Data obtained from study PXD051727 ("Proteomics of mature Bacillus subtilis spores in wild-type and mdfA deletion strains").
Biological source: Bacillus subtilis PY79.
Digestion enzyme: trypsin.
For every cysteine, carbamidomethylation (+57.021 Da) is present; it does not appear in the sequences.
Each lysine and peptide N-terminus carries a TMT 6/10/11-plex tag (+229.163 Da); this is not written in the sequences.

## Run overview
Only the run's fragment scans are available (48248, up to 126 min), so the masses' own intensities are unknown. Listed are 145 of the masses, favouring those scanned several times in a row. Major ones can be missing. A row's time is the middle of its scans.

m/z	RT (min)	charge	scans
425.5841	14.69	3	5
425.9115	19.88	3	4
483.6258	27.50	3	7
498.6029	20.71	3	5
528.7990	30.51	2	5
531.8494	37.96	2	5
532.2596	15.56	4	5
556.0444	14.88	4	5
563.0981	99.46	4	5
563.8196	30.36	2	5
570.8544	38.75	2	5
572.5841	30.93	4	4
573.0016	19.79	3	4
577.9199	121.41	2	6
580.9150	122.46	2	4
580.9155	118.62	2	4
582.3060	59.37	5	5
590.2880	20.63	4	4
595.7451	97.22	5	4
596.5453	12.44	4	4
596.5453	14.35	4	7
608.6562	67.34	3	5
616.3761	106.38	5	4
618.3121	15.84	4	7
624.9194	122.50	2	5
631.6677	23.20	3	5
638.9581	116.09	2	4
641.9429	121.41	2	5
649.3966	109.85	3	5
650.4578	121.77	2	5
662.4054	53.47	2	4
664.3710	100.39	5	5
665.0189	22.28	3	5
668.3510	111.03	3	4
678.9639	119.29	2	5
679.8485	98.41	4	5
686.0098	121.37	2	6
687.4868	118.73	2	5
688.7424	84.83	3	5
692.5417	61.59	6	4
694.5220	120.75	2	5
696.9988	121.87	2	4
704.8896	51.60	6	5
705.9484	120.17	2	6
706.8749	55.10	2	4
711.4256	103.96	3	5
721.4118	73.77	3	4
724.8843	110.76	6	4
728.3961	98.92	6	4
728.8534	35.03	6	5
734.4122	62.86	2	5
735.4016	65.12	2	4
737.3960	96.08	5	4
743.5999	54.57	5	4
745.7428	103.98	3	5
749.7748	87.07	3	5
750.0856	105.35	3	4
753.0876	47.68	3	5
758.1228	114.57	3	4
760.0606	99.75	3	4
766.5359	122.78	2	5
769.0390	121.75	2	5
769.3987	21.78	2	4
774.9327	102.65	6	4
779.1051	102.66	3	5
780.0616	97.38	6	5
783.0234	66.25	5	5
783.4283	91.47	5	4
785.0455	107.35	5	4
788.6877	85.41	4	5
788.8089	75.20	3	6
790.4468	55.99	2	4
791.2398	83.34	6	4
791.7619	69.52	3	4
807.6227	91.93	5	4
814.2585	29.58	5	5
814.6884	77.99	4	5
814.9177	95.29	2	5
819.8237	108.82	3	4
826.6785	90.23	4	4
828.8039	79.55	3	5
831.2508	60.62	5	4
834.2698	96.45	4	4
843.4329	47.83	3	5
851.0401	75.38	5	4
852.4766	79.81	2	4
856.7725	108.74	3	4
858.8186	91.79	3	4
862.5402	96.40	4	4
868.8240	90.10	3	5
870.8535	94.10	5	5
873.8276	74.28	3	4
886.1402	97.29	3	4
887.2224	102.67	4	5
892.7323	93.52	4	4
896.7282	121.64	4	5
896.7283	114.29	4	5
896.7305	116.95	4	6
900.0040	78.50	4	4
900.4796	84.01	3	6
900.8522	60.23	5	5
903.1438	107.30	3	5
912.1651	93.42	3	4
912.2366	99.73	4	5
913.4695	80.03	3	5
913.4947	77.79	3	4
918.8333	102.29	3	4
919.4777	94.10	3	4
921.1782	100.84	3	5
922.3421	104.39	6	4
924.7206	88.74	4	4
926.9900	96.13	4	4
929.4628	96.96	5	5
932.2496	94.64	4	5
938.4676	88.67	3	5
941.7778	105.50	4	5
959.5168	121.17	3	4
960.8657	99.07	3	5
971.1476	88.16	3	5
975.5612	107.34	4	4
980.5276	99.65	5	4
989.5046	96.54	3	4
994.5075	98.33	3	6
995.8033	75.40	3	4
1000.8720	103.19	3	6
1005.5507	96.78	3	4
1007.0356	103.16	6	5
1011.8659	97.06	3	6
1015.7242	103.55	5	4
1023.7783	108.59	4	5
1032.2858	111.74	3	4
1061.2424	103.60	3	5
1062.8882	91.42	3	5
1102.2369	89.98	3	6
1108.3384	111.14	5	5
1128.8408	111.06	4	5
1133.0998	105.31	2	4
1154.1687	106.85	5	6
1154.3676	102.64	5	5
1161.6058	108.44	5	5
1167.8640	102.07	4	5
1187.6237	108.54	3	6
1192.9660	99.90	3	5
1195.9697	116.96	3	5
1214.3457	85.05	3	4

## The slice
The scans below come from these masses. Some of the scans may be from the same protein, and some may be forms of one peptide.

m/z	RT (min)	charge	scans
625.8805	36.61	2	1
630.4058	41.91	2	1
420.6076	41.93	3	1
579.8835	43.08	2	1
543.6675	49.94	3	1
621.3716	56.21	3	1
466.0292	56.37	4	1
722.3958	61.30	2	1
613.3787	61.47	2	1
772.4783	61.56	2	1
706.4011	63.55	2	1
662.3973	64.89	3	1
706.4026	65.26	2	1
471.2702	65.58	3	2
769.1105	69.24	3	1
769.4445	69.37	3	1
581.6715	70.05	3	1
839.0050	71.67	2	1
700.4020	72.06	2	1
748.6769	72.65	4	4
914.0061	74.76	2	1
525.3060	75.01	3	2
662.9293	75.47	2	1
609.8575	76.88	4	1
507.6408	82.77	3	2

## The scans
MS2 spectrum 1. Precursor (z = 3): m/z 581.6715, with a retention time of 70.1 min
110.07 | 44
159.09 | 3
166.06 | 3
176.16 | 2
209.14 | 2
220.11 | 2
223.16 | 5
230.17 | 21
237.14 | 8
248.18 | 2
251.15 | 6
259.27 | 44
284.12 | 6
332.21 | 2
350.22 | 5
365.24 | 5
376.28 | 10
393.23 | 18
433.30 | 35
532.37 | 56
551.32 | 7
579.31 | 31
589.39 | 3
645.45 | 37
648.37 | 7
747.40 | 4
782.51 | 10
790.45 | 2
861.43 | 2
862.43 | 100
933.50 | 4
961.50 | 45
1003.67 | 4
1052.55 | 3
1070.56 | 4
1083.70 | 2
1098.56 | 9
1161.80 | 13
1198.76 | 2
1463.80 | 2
Ranked matches:
- YWPADVHLVGK, probability 99%
Source protein: Methionine--tRNA ligase (metG, P37465)
Explained peaks: 862.43 b5, 532.37 y3, 961.50 b6, 110.07 immonium H, 645.45 y4, 433.30 y2, 579.31 b2, 230.17 whole tag, 393.23 b1, 376.28 y1, 782.51 y5, 1098.56 b7, 237.14 int VH, 551.32 a2, 648.37 a3, 251.15 int HL, 284.12 int PAD, 223.16 int HL-CO, 350.22 int VHL, 365.24 a1, 933.50 a6, 747.40 b4, 1070.56 a7, 159.09 immonium W, 209.14 int VH-CO

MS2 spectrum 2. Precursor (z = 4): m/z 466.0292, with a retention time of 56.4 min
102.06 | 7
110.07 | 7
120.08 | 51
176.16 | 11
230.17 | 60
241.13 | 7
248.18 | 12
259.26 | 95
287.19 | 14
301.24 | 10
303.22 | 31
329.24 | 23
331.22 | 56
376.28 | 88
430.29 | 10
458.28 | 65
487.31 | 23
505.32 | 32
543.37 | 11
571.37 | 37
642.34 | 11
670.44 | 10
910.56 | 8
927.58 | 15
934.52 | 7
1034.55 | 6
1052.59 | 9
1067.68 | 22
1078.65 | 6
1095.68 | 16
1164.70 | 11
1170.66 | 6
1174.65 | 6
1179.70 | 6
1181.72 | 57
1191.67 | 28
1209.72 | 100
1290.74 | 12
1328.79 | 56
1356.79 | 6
Ranked matches:
- VEIVTRPANFEK, probability 99%
Source protein: Nitrogen regulatory PII-like protein (nrgB, Q07428)
Explained peaks: 1209.72 b9, 376.28 y1, 458.28 b2, 230.17 whole tag, 1181.72 a9, 1328.79 a10, 120.08 immonium F, 571.37 b3, 505.32 y2, 1191.67 y8, 329.24 b1, 487.31 y2-H2O, 1067.68 a8, 1095.68 b8, 927.58 b6, 1290.74 y9, 543.37 a3, 430.29 a2, 670.44 b4, 301.24 a1, 910.56 b6-NH3, 102.06 immonium E, 934.52 y6, 1078.65 b8-NH3, 1356.79 b10, 1174.65 y8-NH3

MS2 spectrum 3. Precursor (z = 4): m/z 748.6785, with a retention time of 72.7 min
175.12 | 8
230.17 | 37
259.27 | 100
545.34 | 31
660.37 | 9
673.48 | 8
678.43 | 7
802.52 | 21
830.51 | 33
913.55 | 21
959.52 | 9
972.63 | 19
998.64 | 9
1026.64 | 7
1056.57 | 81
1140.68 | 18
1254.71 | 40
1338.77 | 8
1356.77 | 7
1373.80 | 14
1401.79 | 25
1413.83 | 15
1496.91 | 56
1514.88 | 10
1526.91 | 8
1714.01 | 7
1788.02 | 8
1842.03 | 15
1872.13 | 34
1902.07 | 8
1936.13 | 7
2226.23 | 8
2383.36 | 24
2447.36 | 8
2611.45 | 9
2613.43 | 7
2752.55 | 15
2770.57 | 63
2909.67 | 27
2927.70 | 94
Ranked matches:
- KNEM(ox)INNFIKPGLEDLAVSR, probability 99%
Source protein: Methionine--tRNA ligase (metG, P37465)
Explained peaks: 1056.57 y10, 1254.71 b7-CH4SO, 230.17 whole tag, 1872.13 b10-CH4SO, 830.51 b3, 545.34 y5, 1401.79 b8-CH4SO, 2383.36 b15-CH4SO, 802.52 a3, 913.55 b4-CH4SO, 1140.68 b6-CH4SO, 1413.83 y11, 1514.88 b9-CH4SO, 660.37 y6, 959.52 y9, 2447.36 b15, 1526.91 y12, 1902.07 y15, 175.12 y1, 1788.02 y14, 673.48 a2, 1936.13 b10, 1026.64 b5-CH4SO, 1356.77 b18-H2O²⁺

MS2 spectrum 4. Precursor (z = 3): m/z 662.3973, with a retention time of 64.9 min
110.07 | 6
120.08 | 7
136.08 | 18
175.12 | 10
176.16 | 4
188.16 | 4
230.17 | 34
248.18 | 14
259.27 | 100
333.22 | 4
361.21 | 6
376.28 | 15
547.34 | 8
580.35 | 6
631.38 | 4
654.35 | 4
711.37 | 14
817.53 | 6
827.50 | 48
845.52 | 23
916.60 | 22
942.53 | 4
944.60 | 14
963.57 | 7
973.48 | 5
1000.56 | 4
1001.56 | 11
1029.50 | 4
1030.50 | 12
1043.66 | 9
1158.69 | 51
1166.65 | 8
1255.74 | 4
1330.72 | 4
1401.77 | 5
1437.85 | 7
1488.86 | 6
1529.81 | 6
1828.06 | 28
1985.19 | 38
Ranked matches:
- SKGNVVDPVTLIER, probability 99%
Source protein: Methionine--tRNA ligase (metG, P37465)
Explained peaks: 1158.69 b7, 827.50 y7, 1985.19 precursor, 230.17 whole tag, 916.60 a5, 944.60 b5, 175.12 y1, 1043.66 b6, 1437.85 b10-H2O, 942.53 y8, 631.38 y5, 1255.74 b8

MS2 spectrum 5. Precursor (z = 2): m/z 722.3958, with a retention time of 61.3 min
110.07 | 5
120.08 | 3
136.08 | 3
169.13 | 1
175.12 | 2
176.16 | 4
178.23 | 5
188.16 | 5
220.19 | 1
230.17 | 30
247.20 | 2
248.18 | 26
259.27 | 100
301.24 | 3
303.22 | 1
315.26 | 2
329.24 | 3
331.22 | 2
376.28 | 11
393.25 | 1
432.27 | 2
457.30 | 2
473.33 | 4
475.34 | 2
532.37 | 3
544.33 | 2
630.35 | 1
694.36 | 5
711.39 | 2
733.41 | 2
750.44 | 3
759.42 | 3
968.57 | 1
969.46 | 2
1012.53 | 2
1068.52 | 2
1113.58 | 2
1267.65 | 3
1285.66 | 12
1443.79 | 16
Ranked matches:
- TTFDW(diox)GVK, probability 40%
Source protein: Methionine--tRNA ligase (metG, P37465), if the peptide is right
Explained peaks: 230.17 whole tag, 1443.79 precursor, 376.28 y1, 694.36 b4, 532.37 y3, 750.44 y4, 120.08 immonium F, 331.22 b1, 733.41 y4-NH3, 1012.53 y6, 969.46 b6, 432.27 b2, 1113.58 y7, 1068.52 b7, 475.34 y2, 303.22 a1

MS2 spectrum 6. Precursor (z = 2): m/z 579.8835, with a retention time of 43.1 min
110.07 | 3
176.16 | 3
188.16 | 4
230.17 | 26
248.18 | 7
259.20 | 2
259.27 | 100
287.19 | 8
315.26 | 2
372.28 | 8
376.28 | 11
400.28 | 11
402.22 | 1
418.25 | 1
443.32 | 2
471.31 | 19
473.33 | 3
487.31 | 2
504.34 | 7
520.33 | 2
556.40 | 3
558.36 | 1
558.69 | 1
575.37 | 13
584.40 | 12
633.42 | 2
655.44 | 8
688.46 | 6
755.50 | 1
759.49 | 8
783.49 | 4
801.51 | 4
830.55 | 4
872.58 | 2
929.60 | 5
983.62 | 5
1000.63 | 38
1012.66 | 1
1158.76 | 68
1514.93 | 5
Ranked matches:
- GIAIAQK, probability 99%
Source protein: Response regulator aspartate phosphatase B (rapB, P70962)
Explained peaks: 1158.76 precursor, 230.17 whole tag, 471.31 b3, 575.37 y3, 584.40 b4, 376.28 y1, 400.28 b2, 287.19 b1, 655.44 b5, 759.49 y5, 372.28 a2, 504.34 y2, 688.46 y4, 783.49 b6, 556.40 a4, 443.32 a3, 872.58 y6, 487.31 y2-NH3, 259.20 a1, 755.50 a6

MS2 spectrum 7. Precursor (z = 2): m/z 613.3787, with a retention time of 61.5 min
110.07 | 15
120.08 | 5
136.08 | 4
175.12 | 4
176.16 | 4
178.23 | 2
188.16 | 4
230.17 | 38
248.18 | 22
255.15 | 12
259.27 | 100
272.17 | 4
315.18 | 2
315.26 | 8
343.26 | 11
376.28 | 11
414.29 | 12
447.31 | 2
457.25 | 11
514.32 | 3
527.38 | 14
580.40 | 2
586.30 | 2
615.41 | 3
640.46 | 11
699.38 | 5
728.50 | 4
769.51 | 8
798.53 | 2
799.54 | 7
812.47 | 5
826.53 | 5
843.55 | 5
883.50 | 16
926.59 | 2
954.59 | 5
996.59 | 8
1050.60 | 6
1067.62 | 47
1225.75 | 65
Ranked matches:
- LALLEGQPR, probability 99%
Source protein: Response regulator aspartate phosphatase B (rapB, P70962)
Explained peaks: 1225.75 precursor, 230.17 whole tag, 883.50 y8, 527.38 b3, 255.15 y2-NH3, 414.29 b2, 457.25 y4, 640.46 b4, 343.26 b1, 315.26 a1, 769.51 b5, 812.47 y7, 826.53 b6, 699.38 y6, 954.59 b7, 175.12 y1, 272.17 y2, 586.30 y5, 926.59 a7, 798.53 a6

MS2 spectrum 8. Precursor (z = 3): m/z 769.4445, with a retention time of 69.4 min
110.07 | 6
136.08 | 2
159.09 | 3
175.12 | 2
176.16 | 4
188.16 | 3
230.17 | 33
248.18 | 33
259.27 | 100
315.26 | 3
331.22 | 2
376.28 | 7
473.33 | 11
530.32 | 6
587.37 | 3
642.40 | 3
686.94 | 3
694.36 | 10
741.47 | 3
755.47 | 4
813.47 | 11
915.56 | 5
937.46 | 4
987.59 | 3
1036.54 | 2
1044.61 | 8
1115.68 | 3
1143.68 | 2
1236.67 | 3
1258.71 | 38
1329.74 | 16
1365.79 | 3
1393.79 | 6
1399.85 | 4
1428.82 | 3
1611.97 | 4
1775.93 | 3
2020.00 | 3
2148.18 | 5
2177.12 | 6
Ranked matches:
- TTFDWGVKVPENPK isolated at M+1, probability 99%
Source protein: Methionine--tRNA ligase (metG, P37465)
Explained peaks: 230.17 whole tag, 813.47 y5, 473.33 y2, 694.36 b4, 376.28 y1, 1393.79 b8, 1611.97 y10, 937.46 b6, 1365.79 a8, 587.37 y3, 159.09 immonium W, 1036.54 b7, 331.22 b1

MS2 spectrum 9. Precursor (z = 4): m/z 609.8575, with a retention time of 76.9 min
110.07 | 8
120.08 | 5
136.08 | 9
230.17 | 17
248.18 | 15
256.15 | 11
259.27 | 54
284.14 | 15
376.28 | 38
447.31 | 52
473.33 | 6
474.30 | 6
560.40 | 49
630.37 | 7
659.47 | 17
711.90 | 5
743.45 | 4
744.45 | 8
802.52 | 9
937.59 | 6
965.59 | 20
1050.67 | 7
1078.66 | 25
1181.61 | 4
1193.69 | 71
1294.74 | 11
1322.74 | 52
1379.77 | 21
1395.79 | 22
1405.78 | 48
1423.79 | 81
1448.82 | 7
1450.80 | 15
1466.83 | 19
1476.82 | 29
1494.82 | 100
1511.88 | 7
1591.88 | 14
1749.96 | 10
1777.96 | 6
Ranked matches:
- TNKYIDETAPWVLAK, probability 99%
Source protein: Methionine--tRNA ligase (metG, P37465)
Explained peaks: 1494.82 b9, 1423.79 b8, 1193.69 b6, 447.31 y2, 1322.74 b7, 560.40 y3, 1405.78 b8-H2O, 376.28 y1, 1476.82 b9-H2O, 1078.66 b5, 1395.79 a8, 965.59 b4, 1466.83 a9, 659.47 y4, 230.17 whole tag, 284.14 int PW, 1591.88 b10, 256.15 int PW-CO, 1294.74 a7, 1749.96 a11, 802.52 b3, 136.08 immonium Y, 1050.67 a5, 1777.96 b11, 937.59 a4

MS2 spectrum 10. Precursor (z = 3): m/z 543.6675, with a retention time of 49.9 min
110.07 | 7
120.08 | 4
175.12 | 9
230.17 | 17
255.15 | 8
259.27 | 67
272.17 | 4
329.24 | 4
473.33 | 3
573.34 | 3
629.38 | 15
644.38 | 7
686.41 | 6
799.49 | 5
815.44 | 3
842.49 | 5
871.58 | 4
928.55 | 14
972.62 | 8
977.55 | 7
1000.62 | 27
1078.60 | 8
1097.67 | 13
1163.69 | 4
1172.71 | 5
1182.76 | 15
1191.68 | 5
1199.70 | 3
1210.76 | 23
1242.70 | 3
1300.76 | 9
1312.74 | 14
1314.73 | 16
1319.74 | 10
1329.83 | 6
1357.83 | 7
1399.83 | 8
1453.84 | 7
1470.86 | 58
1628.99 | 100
Ranked matches:
- VQKGEPLFPR, probability 99%
Source protein: Methionine--tRNA ligase (metG, P37465)
Explained peaks: 1628.99 precursor, 1000.62 b5, 1210.76 b7, 230.17 whole tag, 629.38 y5, 1182.76 a7, 1097.67 b6, 1300.76 y9, 175.12 y1, 972.62 a5, 255.15 y2-NH3, 1357.83 b8, 1329.83 a8, 1172.71 y8, 871.58 b4, 120.08 immonium F, 272.17 y2, 329.24 b1, 815.44 y7

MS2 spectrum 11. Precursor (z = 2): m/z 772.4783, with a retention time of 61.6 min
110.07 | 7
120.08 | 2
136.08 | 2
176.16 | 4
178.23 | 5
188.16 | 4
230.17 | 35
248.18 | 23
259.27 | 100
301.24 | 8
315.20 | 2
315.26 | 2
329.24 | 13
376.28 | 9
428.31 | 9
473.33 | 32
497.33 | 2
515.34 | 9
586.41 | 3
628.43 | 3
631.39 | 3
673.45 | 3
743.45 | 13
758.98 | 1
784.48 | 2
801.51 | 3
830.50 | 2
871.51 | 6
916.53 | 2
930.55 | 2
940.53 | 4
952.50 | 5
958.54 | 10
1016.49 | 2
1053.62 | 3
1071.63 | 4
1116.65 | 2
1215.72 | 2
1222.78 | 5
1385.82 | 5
Ranked matches:
- VVSIDQSLPK, probability 99%
Source protein: Methionine--tRNA ligase (metG, P37465)
Explained peaks: 230.17 whole tag, 473.33 y2, 329.24 b1, 743.45 b5, 958.54 b7, 515.34 b3, 376.28 y1, 428.31 b2, 301.24 a1, 871.51 b6, 940.53 b7-H2O, 1071.63 b8, 801.51 y5, 1053.62 b8-H2O, 628.43 b4, 586.41 y3, 673.45 y4, 916.53 y6, 1215.72 y9, 1116.65 y8, 930.55 a7, 784.48 y5-NH3, 497.33 b3-H2O

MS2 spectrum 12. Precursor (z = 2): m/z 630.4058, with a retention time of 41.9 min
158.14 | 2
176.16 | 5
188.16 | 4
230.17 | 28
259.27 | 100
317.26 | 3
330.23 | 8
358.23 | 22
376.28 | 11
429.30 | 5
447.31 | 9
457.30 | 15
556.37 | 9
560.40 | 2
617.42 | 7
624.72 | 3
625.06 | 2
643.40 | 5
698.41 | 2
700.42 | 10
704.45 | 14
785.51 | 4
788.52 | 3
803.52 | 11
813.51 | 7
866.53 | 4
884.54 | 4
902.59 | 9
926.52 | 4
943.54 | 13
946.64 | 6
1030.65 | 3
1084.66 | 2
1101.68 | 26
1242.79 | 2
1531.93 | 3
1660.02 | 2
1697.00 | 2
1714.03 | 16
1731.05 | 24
Ranked matches:
- QVVSGIAK, probability 99%
Source protein: Methionine--tRNA ligase (metG, P37465)
Explained peaks: 230.17 whole tag, 358.23 b1, 457.30 b2, 704.45 y5, 803.52 y6, 376.28 y1, 700.42 b5, 447.31 y2, 556.37 b3, 902.59 y7, 330.23 a1, 813.51 b6, 617.42 y4, 429.30 a2, 643.40 b4, 866.53 b7-H2O, 785.51 y6-H2O, 884.54 b7, 560.40 y3

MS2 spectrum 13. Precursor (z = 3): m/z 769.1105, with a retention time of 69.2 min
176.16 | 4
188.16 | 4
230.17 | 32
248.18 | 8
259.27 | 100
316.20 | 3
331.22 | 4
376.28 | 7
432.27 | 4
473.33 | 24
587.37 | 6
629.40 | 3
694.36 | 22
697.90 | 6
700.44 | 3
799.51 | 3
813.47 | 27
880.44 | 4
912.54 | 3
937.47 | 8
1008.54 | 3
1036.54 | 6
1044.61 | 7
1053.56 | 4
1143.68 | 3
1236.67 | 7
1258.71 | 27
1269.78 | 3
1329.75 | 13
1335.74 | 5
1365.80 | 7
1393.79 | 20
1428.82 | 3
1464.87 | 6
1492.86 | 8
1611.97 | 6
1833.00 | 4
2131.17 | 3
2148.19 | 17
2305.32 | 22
Ranked matches:
- TTFDWGVKVPENPK, probability 99%
Source protein: Methionine--tRNA ligase (metG, P37465)
Explained peaks: 230.17 whole tag, 813.47 y5, 473.33 y2, 2305.32 precursor, 694.36 b4, 1393.79 b8, 1492.86 b9, 937.47 b6, 1365.80 a8, 376.28 y1, 1611.97 y10, 1036.54 b7, 1464.87 a9, 587.37 y3, 1833.00 b12, 331.22 b1, 432.27 b2, 880.44 b5, 912.54 y6, 700.44 int WGVK, 1008.54 a7

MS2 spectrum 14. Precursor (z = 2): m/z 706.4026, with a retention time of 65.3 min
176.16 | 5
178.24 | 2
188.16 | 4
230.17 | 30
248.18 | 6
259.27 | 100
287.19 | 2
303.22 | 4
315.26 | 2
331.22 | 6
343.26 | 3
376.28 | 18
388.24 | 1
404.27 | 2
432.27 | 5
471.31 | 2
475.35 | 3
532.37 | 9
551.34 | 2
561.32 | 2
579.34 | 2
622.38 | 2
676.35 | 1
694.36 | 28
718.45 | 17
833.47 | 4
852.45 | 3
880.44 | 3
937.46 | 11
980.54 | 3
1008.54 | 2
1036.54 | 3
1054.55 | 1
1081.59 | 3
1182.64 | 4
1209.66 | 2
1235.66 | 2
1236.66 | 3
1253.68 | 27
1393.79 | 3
Against scan 13, the neutral mass is about 893.52 Da lighter. Recurring here: that scan's b1, b2, b4, b5, b6 and y1. Moved by the same mass: that scan's y10 to 718.45 (y4 here).
Ranked matches:
- TTFDWGVK, probability 99%
Source protein: Methionine--tRNA ligase (metG, P37465)
Explained peaks: 230.17 whole tag, 694.36 b4, 376.28 y1, 718.45 y4, 937.46 b6, 532.37 y3, 331.22 b1, 432.27 b2, 833.47 y5, 303.22 a1, 880.44 b5, 1081.59 y7, 852.45 a5, 475.35 y2, 980.54 y6, 561.32 b3-H2O, 579.34 b3, 551.34 a3, 404.27 a2, 676.35 b4-H2O

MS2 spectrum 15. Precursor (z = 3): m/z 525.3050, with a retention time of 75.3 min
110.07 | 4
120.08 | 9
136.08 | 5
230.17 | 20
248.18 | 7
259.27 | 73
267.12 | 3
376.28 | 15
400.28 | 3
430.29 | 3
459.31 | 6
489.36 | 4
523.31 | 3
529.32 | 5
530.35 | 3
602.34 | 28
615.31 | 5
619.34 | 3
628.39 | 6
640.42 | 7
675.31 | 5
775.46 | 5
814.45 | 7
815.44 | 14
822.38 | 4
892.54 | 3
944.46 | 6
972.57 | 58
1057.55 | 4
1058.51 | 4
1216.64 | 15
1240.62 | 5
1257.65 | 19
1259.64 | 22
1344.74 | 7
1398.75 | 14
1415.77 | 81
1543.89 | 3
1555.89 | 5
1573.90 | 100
Ranked matches:
- VAEVFYIM(ox)K, probability 90%
Source protein: Response regulator aspartate phosphatase B (rapB, P70962)
Explained peaks: 1573.90 precursor, 230.17 whole tag, 376.28 y1, 120.08 immonium F, 628.39 b4, 459.31 y2-CH4SO, 529.32 b3, 136.08 immonium Y, 775.46 b5, 523.31 y2, 400.28 b2

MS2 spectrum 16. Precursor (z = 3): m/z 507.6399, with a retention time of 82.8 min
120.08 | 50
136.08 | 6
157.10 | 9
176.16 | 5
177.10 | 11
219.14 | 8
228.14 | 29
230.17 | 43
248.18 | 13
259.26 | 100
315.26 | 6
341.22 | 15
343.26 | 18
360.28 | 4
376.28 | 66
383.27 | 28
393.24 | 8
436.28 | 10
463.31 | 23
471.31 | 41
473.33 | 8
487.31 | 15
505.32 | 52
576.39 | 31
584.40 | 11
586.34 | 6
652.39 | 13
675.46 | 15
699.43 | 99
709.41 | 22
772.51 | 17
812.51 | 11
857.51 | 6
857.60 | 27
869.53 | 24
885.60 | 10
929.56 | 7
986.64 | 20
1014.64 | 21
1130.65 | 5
Ranked matches:
- LQLDLGFEK, probability 99%
Source protein: Methionine--tRNA ligase (metG, P37465)
Explained peaks: 699.43 b4, 376.28 y1, 505.32 y2, 120.08 immonium F, 230.17 whole tag, 471.31 b2, 869.53 b6, 709.41 y4, 343.26 b1, 487.31 y2-H2O, 652.39 y3, 584.40 b3, 812.51 b5, 315.26 a1

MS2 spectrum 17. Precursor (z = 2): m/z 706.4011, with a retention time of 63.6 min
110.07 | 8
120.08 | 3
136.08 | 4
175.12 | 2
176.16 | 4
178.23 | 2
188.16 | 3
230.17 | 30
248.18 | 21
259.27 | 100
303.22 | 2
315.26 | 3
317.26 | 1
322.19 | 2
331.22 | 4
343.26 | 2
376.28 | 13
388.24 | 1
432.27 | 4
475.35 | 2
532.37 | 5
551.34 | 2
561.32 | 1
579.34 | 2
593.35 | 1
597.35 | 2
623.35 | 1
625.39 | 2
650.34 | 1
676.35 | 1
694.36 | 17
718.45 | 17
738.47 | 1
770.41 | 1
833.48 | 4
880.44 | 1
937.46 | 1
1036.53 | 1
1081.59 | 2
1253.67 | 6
Same precursor as scan 14, but 2 min earlier. The peaks in common include that scan's b5, b6, y1, y2, y3, y4, y5 and y7.
Ranked matches:
- TTFDWGVK, probability 99%
Source protein: Methionine--tRNA ligase (metG, P37465)
Explained peaks: 230.17 whole tag, 694.36 b4, 718.45 y4, 376.28 y1, 532.37 y3, 331.22 b1, 833.48 y5, 432.27 b2, 120.08 immonium F, 475.35 y2, 303.22 a1, 551.34 a3, 1081.59 y7, 579.34 b3, 561.32 b3-H2O, 676.35 b4-H2O, 1036.53 b7, 880.44 b5, 937.46 b6

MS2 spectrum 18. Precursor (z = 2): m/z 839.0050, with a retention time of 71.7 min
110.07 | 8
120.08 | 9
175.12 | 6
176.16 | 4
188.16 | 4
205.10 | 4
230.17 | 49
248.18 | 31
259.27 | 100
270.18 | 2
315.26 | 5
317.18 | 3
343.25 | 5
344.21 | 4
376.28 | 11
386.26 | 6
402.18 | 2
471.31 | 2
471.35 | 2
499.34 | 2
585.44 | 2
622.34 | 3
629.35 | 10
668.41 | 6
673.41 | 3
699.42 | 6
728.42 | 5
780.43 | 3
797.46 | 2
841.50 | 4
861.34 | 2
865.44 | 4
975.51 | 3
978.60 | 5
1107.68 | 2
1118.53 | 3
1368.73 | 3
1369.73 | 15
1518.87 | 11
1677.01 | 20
Compared with scan 16, the neutral mass is about 156.10 Da heavier. The peaks in common include that scan's b1, b2 and b4.
Ranked matches:
- LQLDLGFEKR, probability 90%
Source protein: Methionine--tRNA ligase (metG, P37465)
Explained peaks: 230.17 whole tag, 1677.01 precursor, 120.08 immonium F, 699.42 b4, 175.12 y1, 978.60 y6, 315.26 a1, 343.25 b1, 471.31 b2

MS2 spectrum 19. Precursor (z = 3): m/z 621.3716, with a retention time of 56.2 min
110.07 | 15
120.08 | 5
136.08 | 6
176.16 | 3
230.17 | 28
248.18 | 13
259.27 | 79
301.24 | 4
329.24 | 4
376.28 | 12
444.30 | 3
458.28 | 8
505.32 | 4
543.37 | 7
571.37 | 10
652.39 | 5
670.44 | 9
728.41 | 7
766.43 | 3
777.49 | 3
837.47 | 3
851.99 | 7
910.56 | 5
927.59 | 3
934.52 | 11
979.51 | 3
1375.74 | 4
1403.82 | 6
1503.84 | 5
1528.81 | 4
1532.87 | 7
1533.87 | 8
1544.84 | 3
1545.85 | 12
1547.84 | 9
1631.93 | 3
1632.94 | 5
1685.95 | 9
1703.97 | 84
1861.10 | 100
Ranked matches:
- VEIVTRPANFEK isolated at M+1, probability 99%
Source protein: Nitrogen regulatory PII-like protein (nrgB, Q07428)
Explained peaks: 1861.10 precursor, 230.17 whole tag, 376.28 y1, 934.52 y6, 571.37 b3, 670.44 b4, 458.28 b2, 1533.87 y11 13C, 543.37 a3, 1532.87 y11, 1403.82 y10, 910.56 b6-NH3, 120.08 immonium F, 652.39 y3, 505.32 y2, 329.24 b1, 301.24 a1, 837.47 y5, 766.43 y4, 927.59 b6

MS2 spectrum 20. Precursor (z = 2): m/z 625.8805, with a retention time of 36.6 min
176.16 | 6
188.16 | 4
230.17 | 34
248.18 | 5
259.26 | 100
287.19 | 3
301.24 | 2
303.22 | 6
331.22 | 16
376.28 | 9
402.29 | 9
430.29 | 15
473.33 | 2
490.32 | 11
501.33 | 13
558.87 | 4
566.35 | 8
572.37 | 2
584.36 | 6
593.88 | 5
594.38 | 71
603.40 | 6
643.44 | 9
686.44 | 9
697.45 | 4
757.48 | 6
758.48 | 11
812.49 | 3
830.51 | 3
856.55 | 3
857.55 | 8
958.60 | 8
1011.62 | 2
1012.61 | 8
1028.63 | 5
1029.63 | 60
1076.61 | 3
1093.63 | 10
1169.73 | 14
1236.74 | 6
Ranked matches:
- TVAM(ox)INK, probability 99%
Source protein: Methionine--tRNA ligase (metG, P37465)
Explained peaks: 230.17 whole tag, 331.22 b1, 430.29 b2, 501.33 b3, 490.32 y2, 402.29 a2, 376.28 y1, 686.44 y4-CH4SO, 584.36 b4-CH4SO, 303.22 a1, 603.40 y3, 757.48 y5-CH4SO, 593.88 precursor-CH4SO²⁺, 697.45 b5-CH4SO, 856.55 y6-CH4SO, 473.33 a3

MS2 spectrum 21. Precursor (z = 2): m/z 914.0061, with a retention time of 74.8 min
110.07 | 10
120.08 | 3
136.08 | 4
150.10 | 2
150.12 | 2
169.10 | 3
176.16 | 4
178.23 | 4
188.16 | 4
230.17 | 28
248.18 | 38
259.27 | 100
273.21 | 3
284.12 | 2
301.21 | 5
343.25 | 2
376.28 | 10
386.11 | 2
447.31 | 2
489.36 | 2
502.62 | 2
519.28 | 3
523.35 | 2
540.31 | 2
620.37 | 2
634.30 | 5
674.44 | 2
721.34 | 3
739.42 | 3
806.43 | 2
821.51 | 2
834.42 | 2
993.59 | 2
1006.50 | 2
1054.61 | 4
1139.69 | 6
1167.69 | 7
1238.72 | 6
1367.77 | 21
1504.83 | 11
Ranked matches:
- AW(diox)DSITAFGQLK, probability 40%
Source protein: Methionine--tRNA ligase (metG, P37465), if the peptide is right
Explained peaks: 230.17 whole tag, 376.28 y1, 301.21 b1, 634.30 b3, 721.34 b4, 273.21 a1, 120.08 immonium F, 519.28 b2, 834.42 b5, 806.43 a5, 489.36 y2, 821.51 y5, 674.44 y4, 1006.50 b7, 993.59 y7

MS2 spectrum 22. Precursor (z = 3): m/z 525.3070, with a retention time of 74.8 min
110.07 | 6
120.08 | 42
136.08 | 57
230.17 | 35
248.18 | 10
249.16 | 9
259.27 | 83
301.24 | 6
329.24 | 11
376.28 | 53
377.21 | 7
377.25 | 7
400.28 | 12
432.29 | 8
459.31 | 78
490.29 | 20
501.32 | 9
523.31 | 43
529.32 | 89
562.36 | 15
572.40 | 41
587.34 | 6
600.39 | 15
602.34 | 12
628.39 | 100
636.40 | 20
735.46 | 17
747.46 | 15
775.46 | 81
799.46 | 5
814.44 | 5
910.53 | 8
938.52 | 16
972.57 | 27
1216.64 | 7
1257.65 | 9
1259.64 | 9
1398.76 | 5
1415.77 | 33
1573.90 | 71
Same precursor as scan 15. Shared peaks include scan 15's b2, b3, b4, b5, y1 and y2.
Ranked matches:
- VAEVFYIM(ox)K, probability 99%
Source protein: Response regulator aspartate phosphatase B (rapB, P70962)
Explained peaks: 628.39 b4, 529.32 b3, 775.46 b5, 459.31 y2-CH4SO, 1573.90 precursor, 136.08 immonium Y, 376.28 y1, 523.31 y2, 120.08 immonium F, 572.40 y3-CH4SO, 230.17 whole tag, 636.40 y3, 735.46 y4-CH4SO, 938.52 b6, 747.46 a5, 600.39 a4, 400.28 b2, 329.24 b1, 501.32 a3, 910.53 a6, 301.24 a1, 799.46 y4

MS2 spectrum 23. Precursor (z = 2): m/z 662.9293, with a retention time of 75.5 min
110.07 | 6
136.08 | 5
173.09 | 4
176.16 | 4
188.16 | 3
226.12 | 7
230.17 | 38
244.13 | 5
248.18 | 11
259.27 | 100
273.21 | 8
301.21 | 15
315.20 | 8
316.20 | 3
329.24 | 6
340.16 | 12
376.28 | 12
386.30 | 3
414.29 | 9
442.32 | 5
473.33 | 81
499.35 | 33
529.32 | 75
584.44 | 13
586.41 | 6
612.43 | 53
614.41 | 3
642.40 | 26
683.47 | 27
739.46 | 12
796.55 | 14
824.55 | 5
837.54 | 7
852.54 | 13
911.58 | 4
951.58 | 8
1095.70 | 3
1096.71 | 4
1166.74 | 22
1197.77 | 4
Ranked matches:
- ALDLPLPK, probability 90%
Source protein: Methionine--tRNA ligase (metG, P37465)
Explained peaks: 473.33 y2, 529.32 b3, 230.17 whole tag, 683.47 y4, 642.40 b4, 301.21 b1, 796.55 y5, 852.54 b6, 376.28 y1, 739.46 b5, 414.29 b2, 273.21 a1, 586.41 y3, 824.55 a6, 911.58 y6, 614.41 a4, 386.30 a2

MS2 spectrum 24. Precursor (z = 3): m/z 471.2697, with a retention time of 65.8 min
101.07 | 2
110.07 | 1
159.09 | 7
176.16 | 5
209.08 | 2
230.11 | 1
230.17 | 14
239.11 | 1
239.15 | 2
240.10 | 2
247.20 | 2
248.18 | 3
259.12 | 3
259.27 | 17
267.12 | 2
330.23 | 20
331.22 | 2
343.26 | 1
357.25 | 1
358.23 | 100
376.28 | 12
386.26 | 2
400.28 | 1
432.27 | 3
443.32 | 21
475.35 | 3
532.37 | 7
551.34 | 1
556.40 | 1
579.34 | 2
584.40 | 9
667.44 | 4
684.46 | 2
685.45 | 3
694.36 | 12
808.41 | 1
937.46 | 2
Same neutral mass as scan 17, at another charge, but 2 min later. The peaks in common include scan 17's b1, b2, b3, b4, b6, y1, y2 and y3.
Ranked matches:
- TTFDWGVK, probability 99%
Source protein: Methionine--tRNA ligase (metG, P37465)
Explained peaks: 230.17 whole tag, 376.28 y1, 694.36 b4, 159.09 immonium W, 532.37 y3, 432.27 b2, 475.35 y2, 579.34 b3, 937.46 b6, 331.22 b1, 551.34 a3

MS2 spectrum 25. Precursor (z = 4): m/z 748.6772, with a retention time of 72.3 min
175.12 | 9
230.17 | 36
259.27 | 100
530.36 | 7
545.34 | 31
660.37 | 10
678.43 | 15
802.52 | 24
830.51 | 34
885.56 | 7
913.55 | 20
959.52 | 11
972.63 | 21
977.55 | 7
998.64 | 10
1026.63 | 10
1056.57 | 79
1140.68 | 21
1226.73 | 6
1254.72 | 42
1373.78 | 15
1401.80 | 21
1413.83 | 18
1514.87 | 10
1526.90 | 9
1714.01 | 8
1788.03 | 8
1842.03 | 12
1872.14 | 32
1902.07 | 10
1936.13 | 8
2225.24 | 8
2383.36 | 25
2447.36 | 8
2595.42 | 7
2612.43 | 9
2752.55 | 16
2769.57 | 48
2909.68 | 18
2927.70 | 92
The same precursor as scan 3 and at about the same time. Recurring here: that scan's y5, y6, y9, y10, y11, y12, y14 and y15.
Ranked matches:
- KNEM(ox)INNFIKPGLEDLAVSR, probability 99%
Source protein: Methionine--tRNA ligase (metG, P37465)
Explained peaks: 1056.57 y10, 1254.72 b7-CH4SO, 230.17 whole tag, 830.51 b3, 1872.14 b10-CH4SO, 545.34 y5, 2383.36 b15-CH4SO, 802.52 a3, 1401.80 b8-CH4SO, 1140.68 b6-CH4SO, 913.55 b4-CH4SO, 1413.83 y11, 959.52 y9, 1514.87 b9-CH4SO, 660.37 y6, 1026.63 b5-CH4SO, 1902.07 y15, 1526.90 y12, 175.12 y1, 1936.13 b10, 2447.36 b15, 1788.03 y14, 977.55 b4

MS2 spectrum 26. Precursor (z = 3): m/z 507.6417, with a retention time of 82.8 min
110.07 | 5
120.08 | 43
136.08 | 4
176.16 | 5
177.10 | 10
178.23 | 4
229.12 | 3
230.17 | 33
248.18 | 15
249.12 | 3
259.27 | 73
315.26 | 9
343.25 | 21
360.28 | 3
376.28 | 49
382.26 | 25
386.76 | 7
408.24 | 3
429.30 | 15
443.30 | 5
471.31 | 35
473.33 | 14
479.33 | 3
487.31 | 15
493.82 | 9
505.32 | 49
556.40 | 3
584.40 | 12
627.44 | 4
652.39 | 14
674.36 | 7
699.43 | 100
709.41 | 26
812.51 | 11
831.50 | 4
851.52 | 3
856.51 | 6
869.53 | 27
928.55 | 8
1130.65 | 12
The same precursor as scan 16 and at about the same time. Recurring here: that scan's b3, b4, b5, b6, y1, y2, y3 and y4.
Ranked matches:
- LQLDLGFEK, probability 99%
Source protein: Methionine--tRNA ligase (metG, P37465)
Explained peaks: 699.43 b4, 376.28 y1, 505.32 y2, 120.08 immonium F, 471.31 b2, 230.17 whole tag, 869.53 b6, 709.41 y4, 343.25 b1, 487.31 y2-H2O, 652.39 y3, 584.40 b3, 812.51 b5, 315.26 a1, 556.40 a3, 229.12 int LD, 851.52 b6-H2O

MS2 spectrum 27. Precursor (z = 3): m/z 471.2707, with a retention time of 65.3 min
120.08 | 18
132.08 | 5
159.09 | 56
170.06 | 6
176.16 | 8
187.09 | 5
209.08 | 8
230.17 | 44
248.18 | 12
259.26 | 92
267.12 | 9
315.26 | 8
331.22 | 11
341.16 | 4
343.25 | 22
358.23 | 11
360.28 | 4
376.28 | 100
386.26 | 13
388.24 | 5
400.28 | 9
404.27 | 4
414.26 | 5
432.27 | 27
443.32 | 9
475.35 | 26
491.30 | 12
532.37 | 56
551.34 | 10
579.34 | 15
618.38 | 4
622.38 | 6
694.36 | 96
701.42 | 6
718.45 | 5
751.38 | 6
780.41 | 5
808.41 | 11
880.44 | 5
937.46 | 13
The same neutral mass as scan 14, at another charge and at about the same time. Shared peaks include that scan's b3, b4, b5, b6, y1, y2, y3 and y4.
Ranked matches:
- TTFDWGVK, probability 99%
Source protein: Methionine--tRNA ligase (metG, P37465)
Explained peaks: 376.28 y1, 694.36 b4, 159.09 immonium W, 532.37 y3, 230.17 whole tag, 432.27 b2, 475.35 y2, 120.08 immonium F, 579.34 b3, 937.46 b6, 331.22 b1, 551.34 a3, 701.42 y4-NH3, 414.26 b2-H2O, 880.44 b5, 718.45 y4, 404.27 a2

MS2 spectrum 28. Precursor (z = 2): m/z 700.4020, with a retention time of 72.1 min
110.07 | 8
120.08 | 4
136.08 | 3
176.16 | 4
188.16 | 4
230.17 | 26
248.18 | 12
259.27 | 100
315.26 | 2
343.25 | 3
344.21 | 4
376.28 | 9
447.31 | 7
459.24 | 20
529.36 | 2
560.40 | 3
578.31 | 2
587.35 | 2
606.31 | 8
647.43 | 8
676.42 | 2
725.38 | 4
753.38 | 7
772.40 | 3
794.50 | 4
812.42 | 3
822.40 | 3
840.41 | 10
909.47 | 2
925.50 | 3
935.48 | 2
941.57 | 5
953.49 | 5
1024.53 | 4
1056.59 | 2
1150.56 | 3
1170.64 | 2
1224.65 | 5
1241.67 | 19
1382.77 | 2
Ranked matches:
- NDFFSLAK, probability 99%
Source protein: Response regulator aspartate phosphatase B (rapB, P70962)
Explained peaks: 230.17 whole tag, 459.24 b2, 840.41 b5, 376.28 y1, 606.31 b3, 647.43 y4, 447.31 y2, 753.38 b4, 953.49 b6, 941.57 y6, 794.50 y5, 344.21 b1, 120.08 immonium F, 1024.53 b7, 725.38 a4, 560.40 y3, 822.40 b5-H2O, 925.50 a6, 812.42 a5, 935.48 b6-H2O, 578.31 a3, 1056.59 y7

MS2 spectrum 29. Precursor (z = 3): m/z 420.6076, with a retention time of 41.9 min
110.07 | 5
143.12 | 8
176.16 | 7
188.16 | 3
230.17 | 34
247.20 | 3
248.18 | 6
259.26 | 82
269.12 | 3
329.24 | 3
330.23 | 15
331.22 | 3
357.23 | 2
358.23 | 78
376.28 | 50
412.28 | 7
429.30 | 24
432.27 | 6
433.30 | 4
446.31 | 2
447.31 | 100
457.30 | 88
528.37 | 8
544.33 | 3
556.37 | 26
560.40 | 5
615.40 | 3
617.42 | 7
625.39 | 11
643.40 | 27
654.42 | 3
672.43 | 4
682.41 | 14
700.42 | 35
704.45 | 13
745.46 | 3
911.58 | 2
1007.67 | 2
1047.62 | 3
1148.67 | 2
The same neutral mass as scan 12, in a different charge state and at about the same time. Shared peaks include that scan's b3, b4, b5, y1, y2, y3, y4 and y5.
Ranked matches:
- QVVSGIAK, probability 99%
Source protein: Methionine--tRNA ligase (metG, P37465)
Explained peaks: 447.31 y2, 457.30 b2, 358.23 b1, 376.28 y1, 700.42 b5, 230.17 whole tag, 643.40 b4, 556.37 b3, 429.30 a2, 330.23 a1, 682.41 b5-H2O, 704.45 y5, 625.39 b4-H2O, 528.37 a3, 617.42 y4, 560.40 y3, 672.43 a5, 615.40 a4

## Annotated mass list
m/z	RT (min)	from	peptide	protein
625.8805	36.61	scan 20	TVAM(ox)INK	metG
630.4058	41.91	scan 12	QVVSGIAK	metG
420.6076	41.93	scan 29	QVVSGIAK	metG
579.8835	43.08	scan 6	GIAIAQK	rapB
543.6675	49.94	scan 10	VQKGEPLFPR	metG
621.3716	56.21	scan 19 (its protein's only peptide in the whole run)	VEIVTRPANFEK isolated at M+1	nrgB (rests on one peptide)
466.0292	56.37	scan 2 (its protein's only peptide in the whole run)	VEIVTRPANFEK	nrgB (rests on one peptide)
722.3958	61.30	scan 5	TTFDW(diox)GVK (only a guess)	metG, if the peptide is right
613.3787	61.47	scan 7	LALLEGQPR	rapB
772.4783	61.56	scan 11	VVSIDQSLPK	metG
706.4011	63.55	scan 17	TTFDWGVK	metG
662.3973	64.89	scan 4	SKGNVVDPVTLIER	metG
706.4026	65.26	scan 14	TTFDWGVK	metG
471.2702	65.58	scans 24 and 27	TTFDWGVK	metG
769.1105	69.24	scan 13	TTFDWGVKVPENPK	metG
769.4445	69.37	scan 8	TTFDWGVKVPENPK isolated at M+1	metG
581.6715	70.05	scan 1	YWPADVHLVGK	metG
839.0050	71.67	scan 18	LQLDLGFEKR	metG
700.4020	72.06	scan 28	NDFFSLAK	rapB
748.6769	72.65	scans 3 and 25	KNEM(ox)INNFIKPGLEDLAVSR	metG
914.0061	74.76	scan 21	AW(diox)DSITAFGQLK (only a guess)	metG, if the peptide is right
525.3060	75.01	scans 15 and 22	VAEVFYIM(ox)K	rapB
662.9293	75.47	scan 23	ALDLPLPK	metG
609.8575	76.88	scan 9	TNKYIDETAPWVLAK	metG
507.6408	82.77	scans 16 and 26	LQLDLGFEK	metG

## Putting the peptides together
- Scans 1, 3, 4, 8, 9, 10, 11, 12, 13, 14, 16, 17, 18, 20, 23, 24, 25, 26, 27 and 29: 13 peptides of Methionine--tRNA ligase (metG, P37465). These scans cover residues 201-234, 264-274, 290-297, 315-328, 374-380, 434-448, 513-522, 590-607 and 650-659 of its 664 residues. Scans 5 and 21 may belong here too.
- Scans 6, 7, 15, 22 and 28: 4 peptides of Response regulator aspartate phosphatase B (rapB, P70962). These scans cover residues 146-154, 210-218, 286-292 and 294-301 of its 377 residues.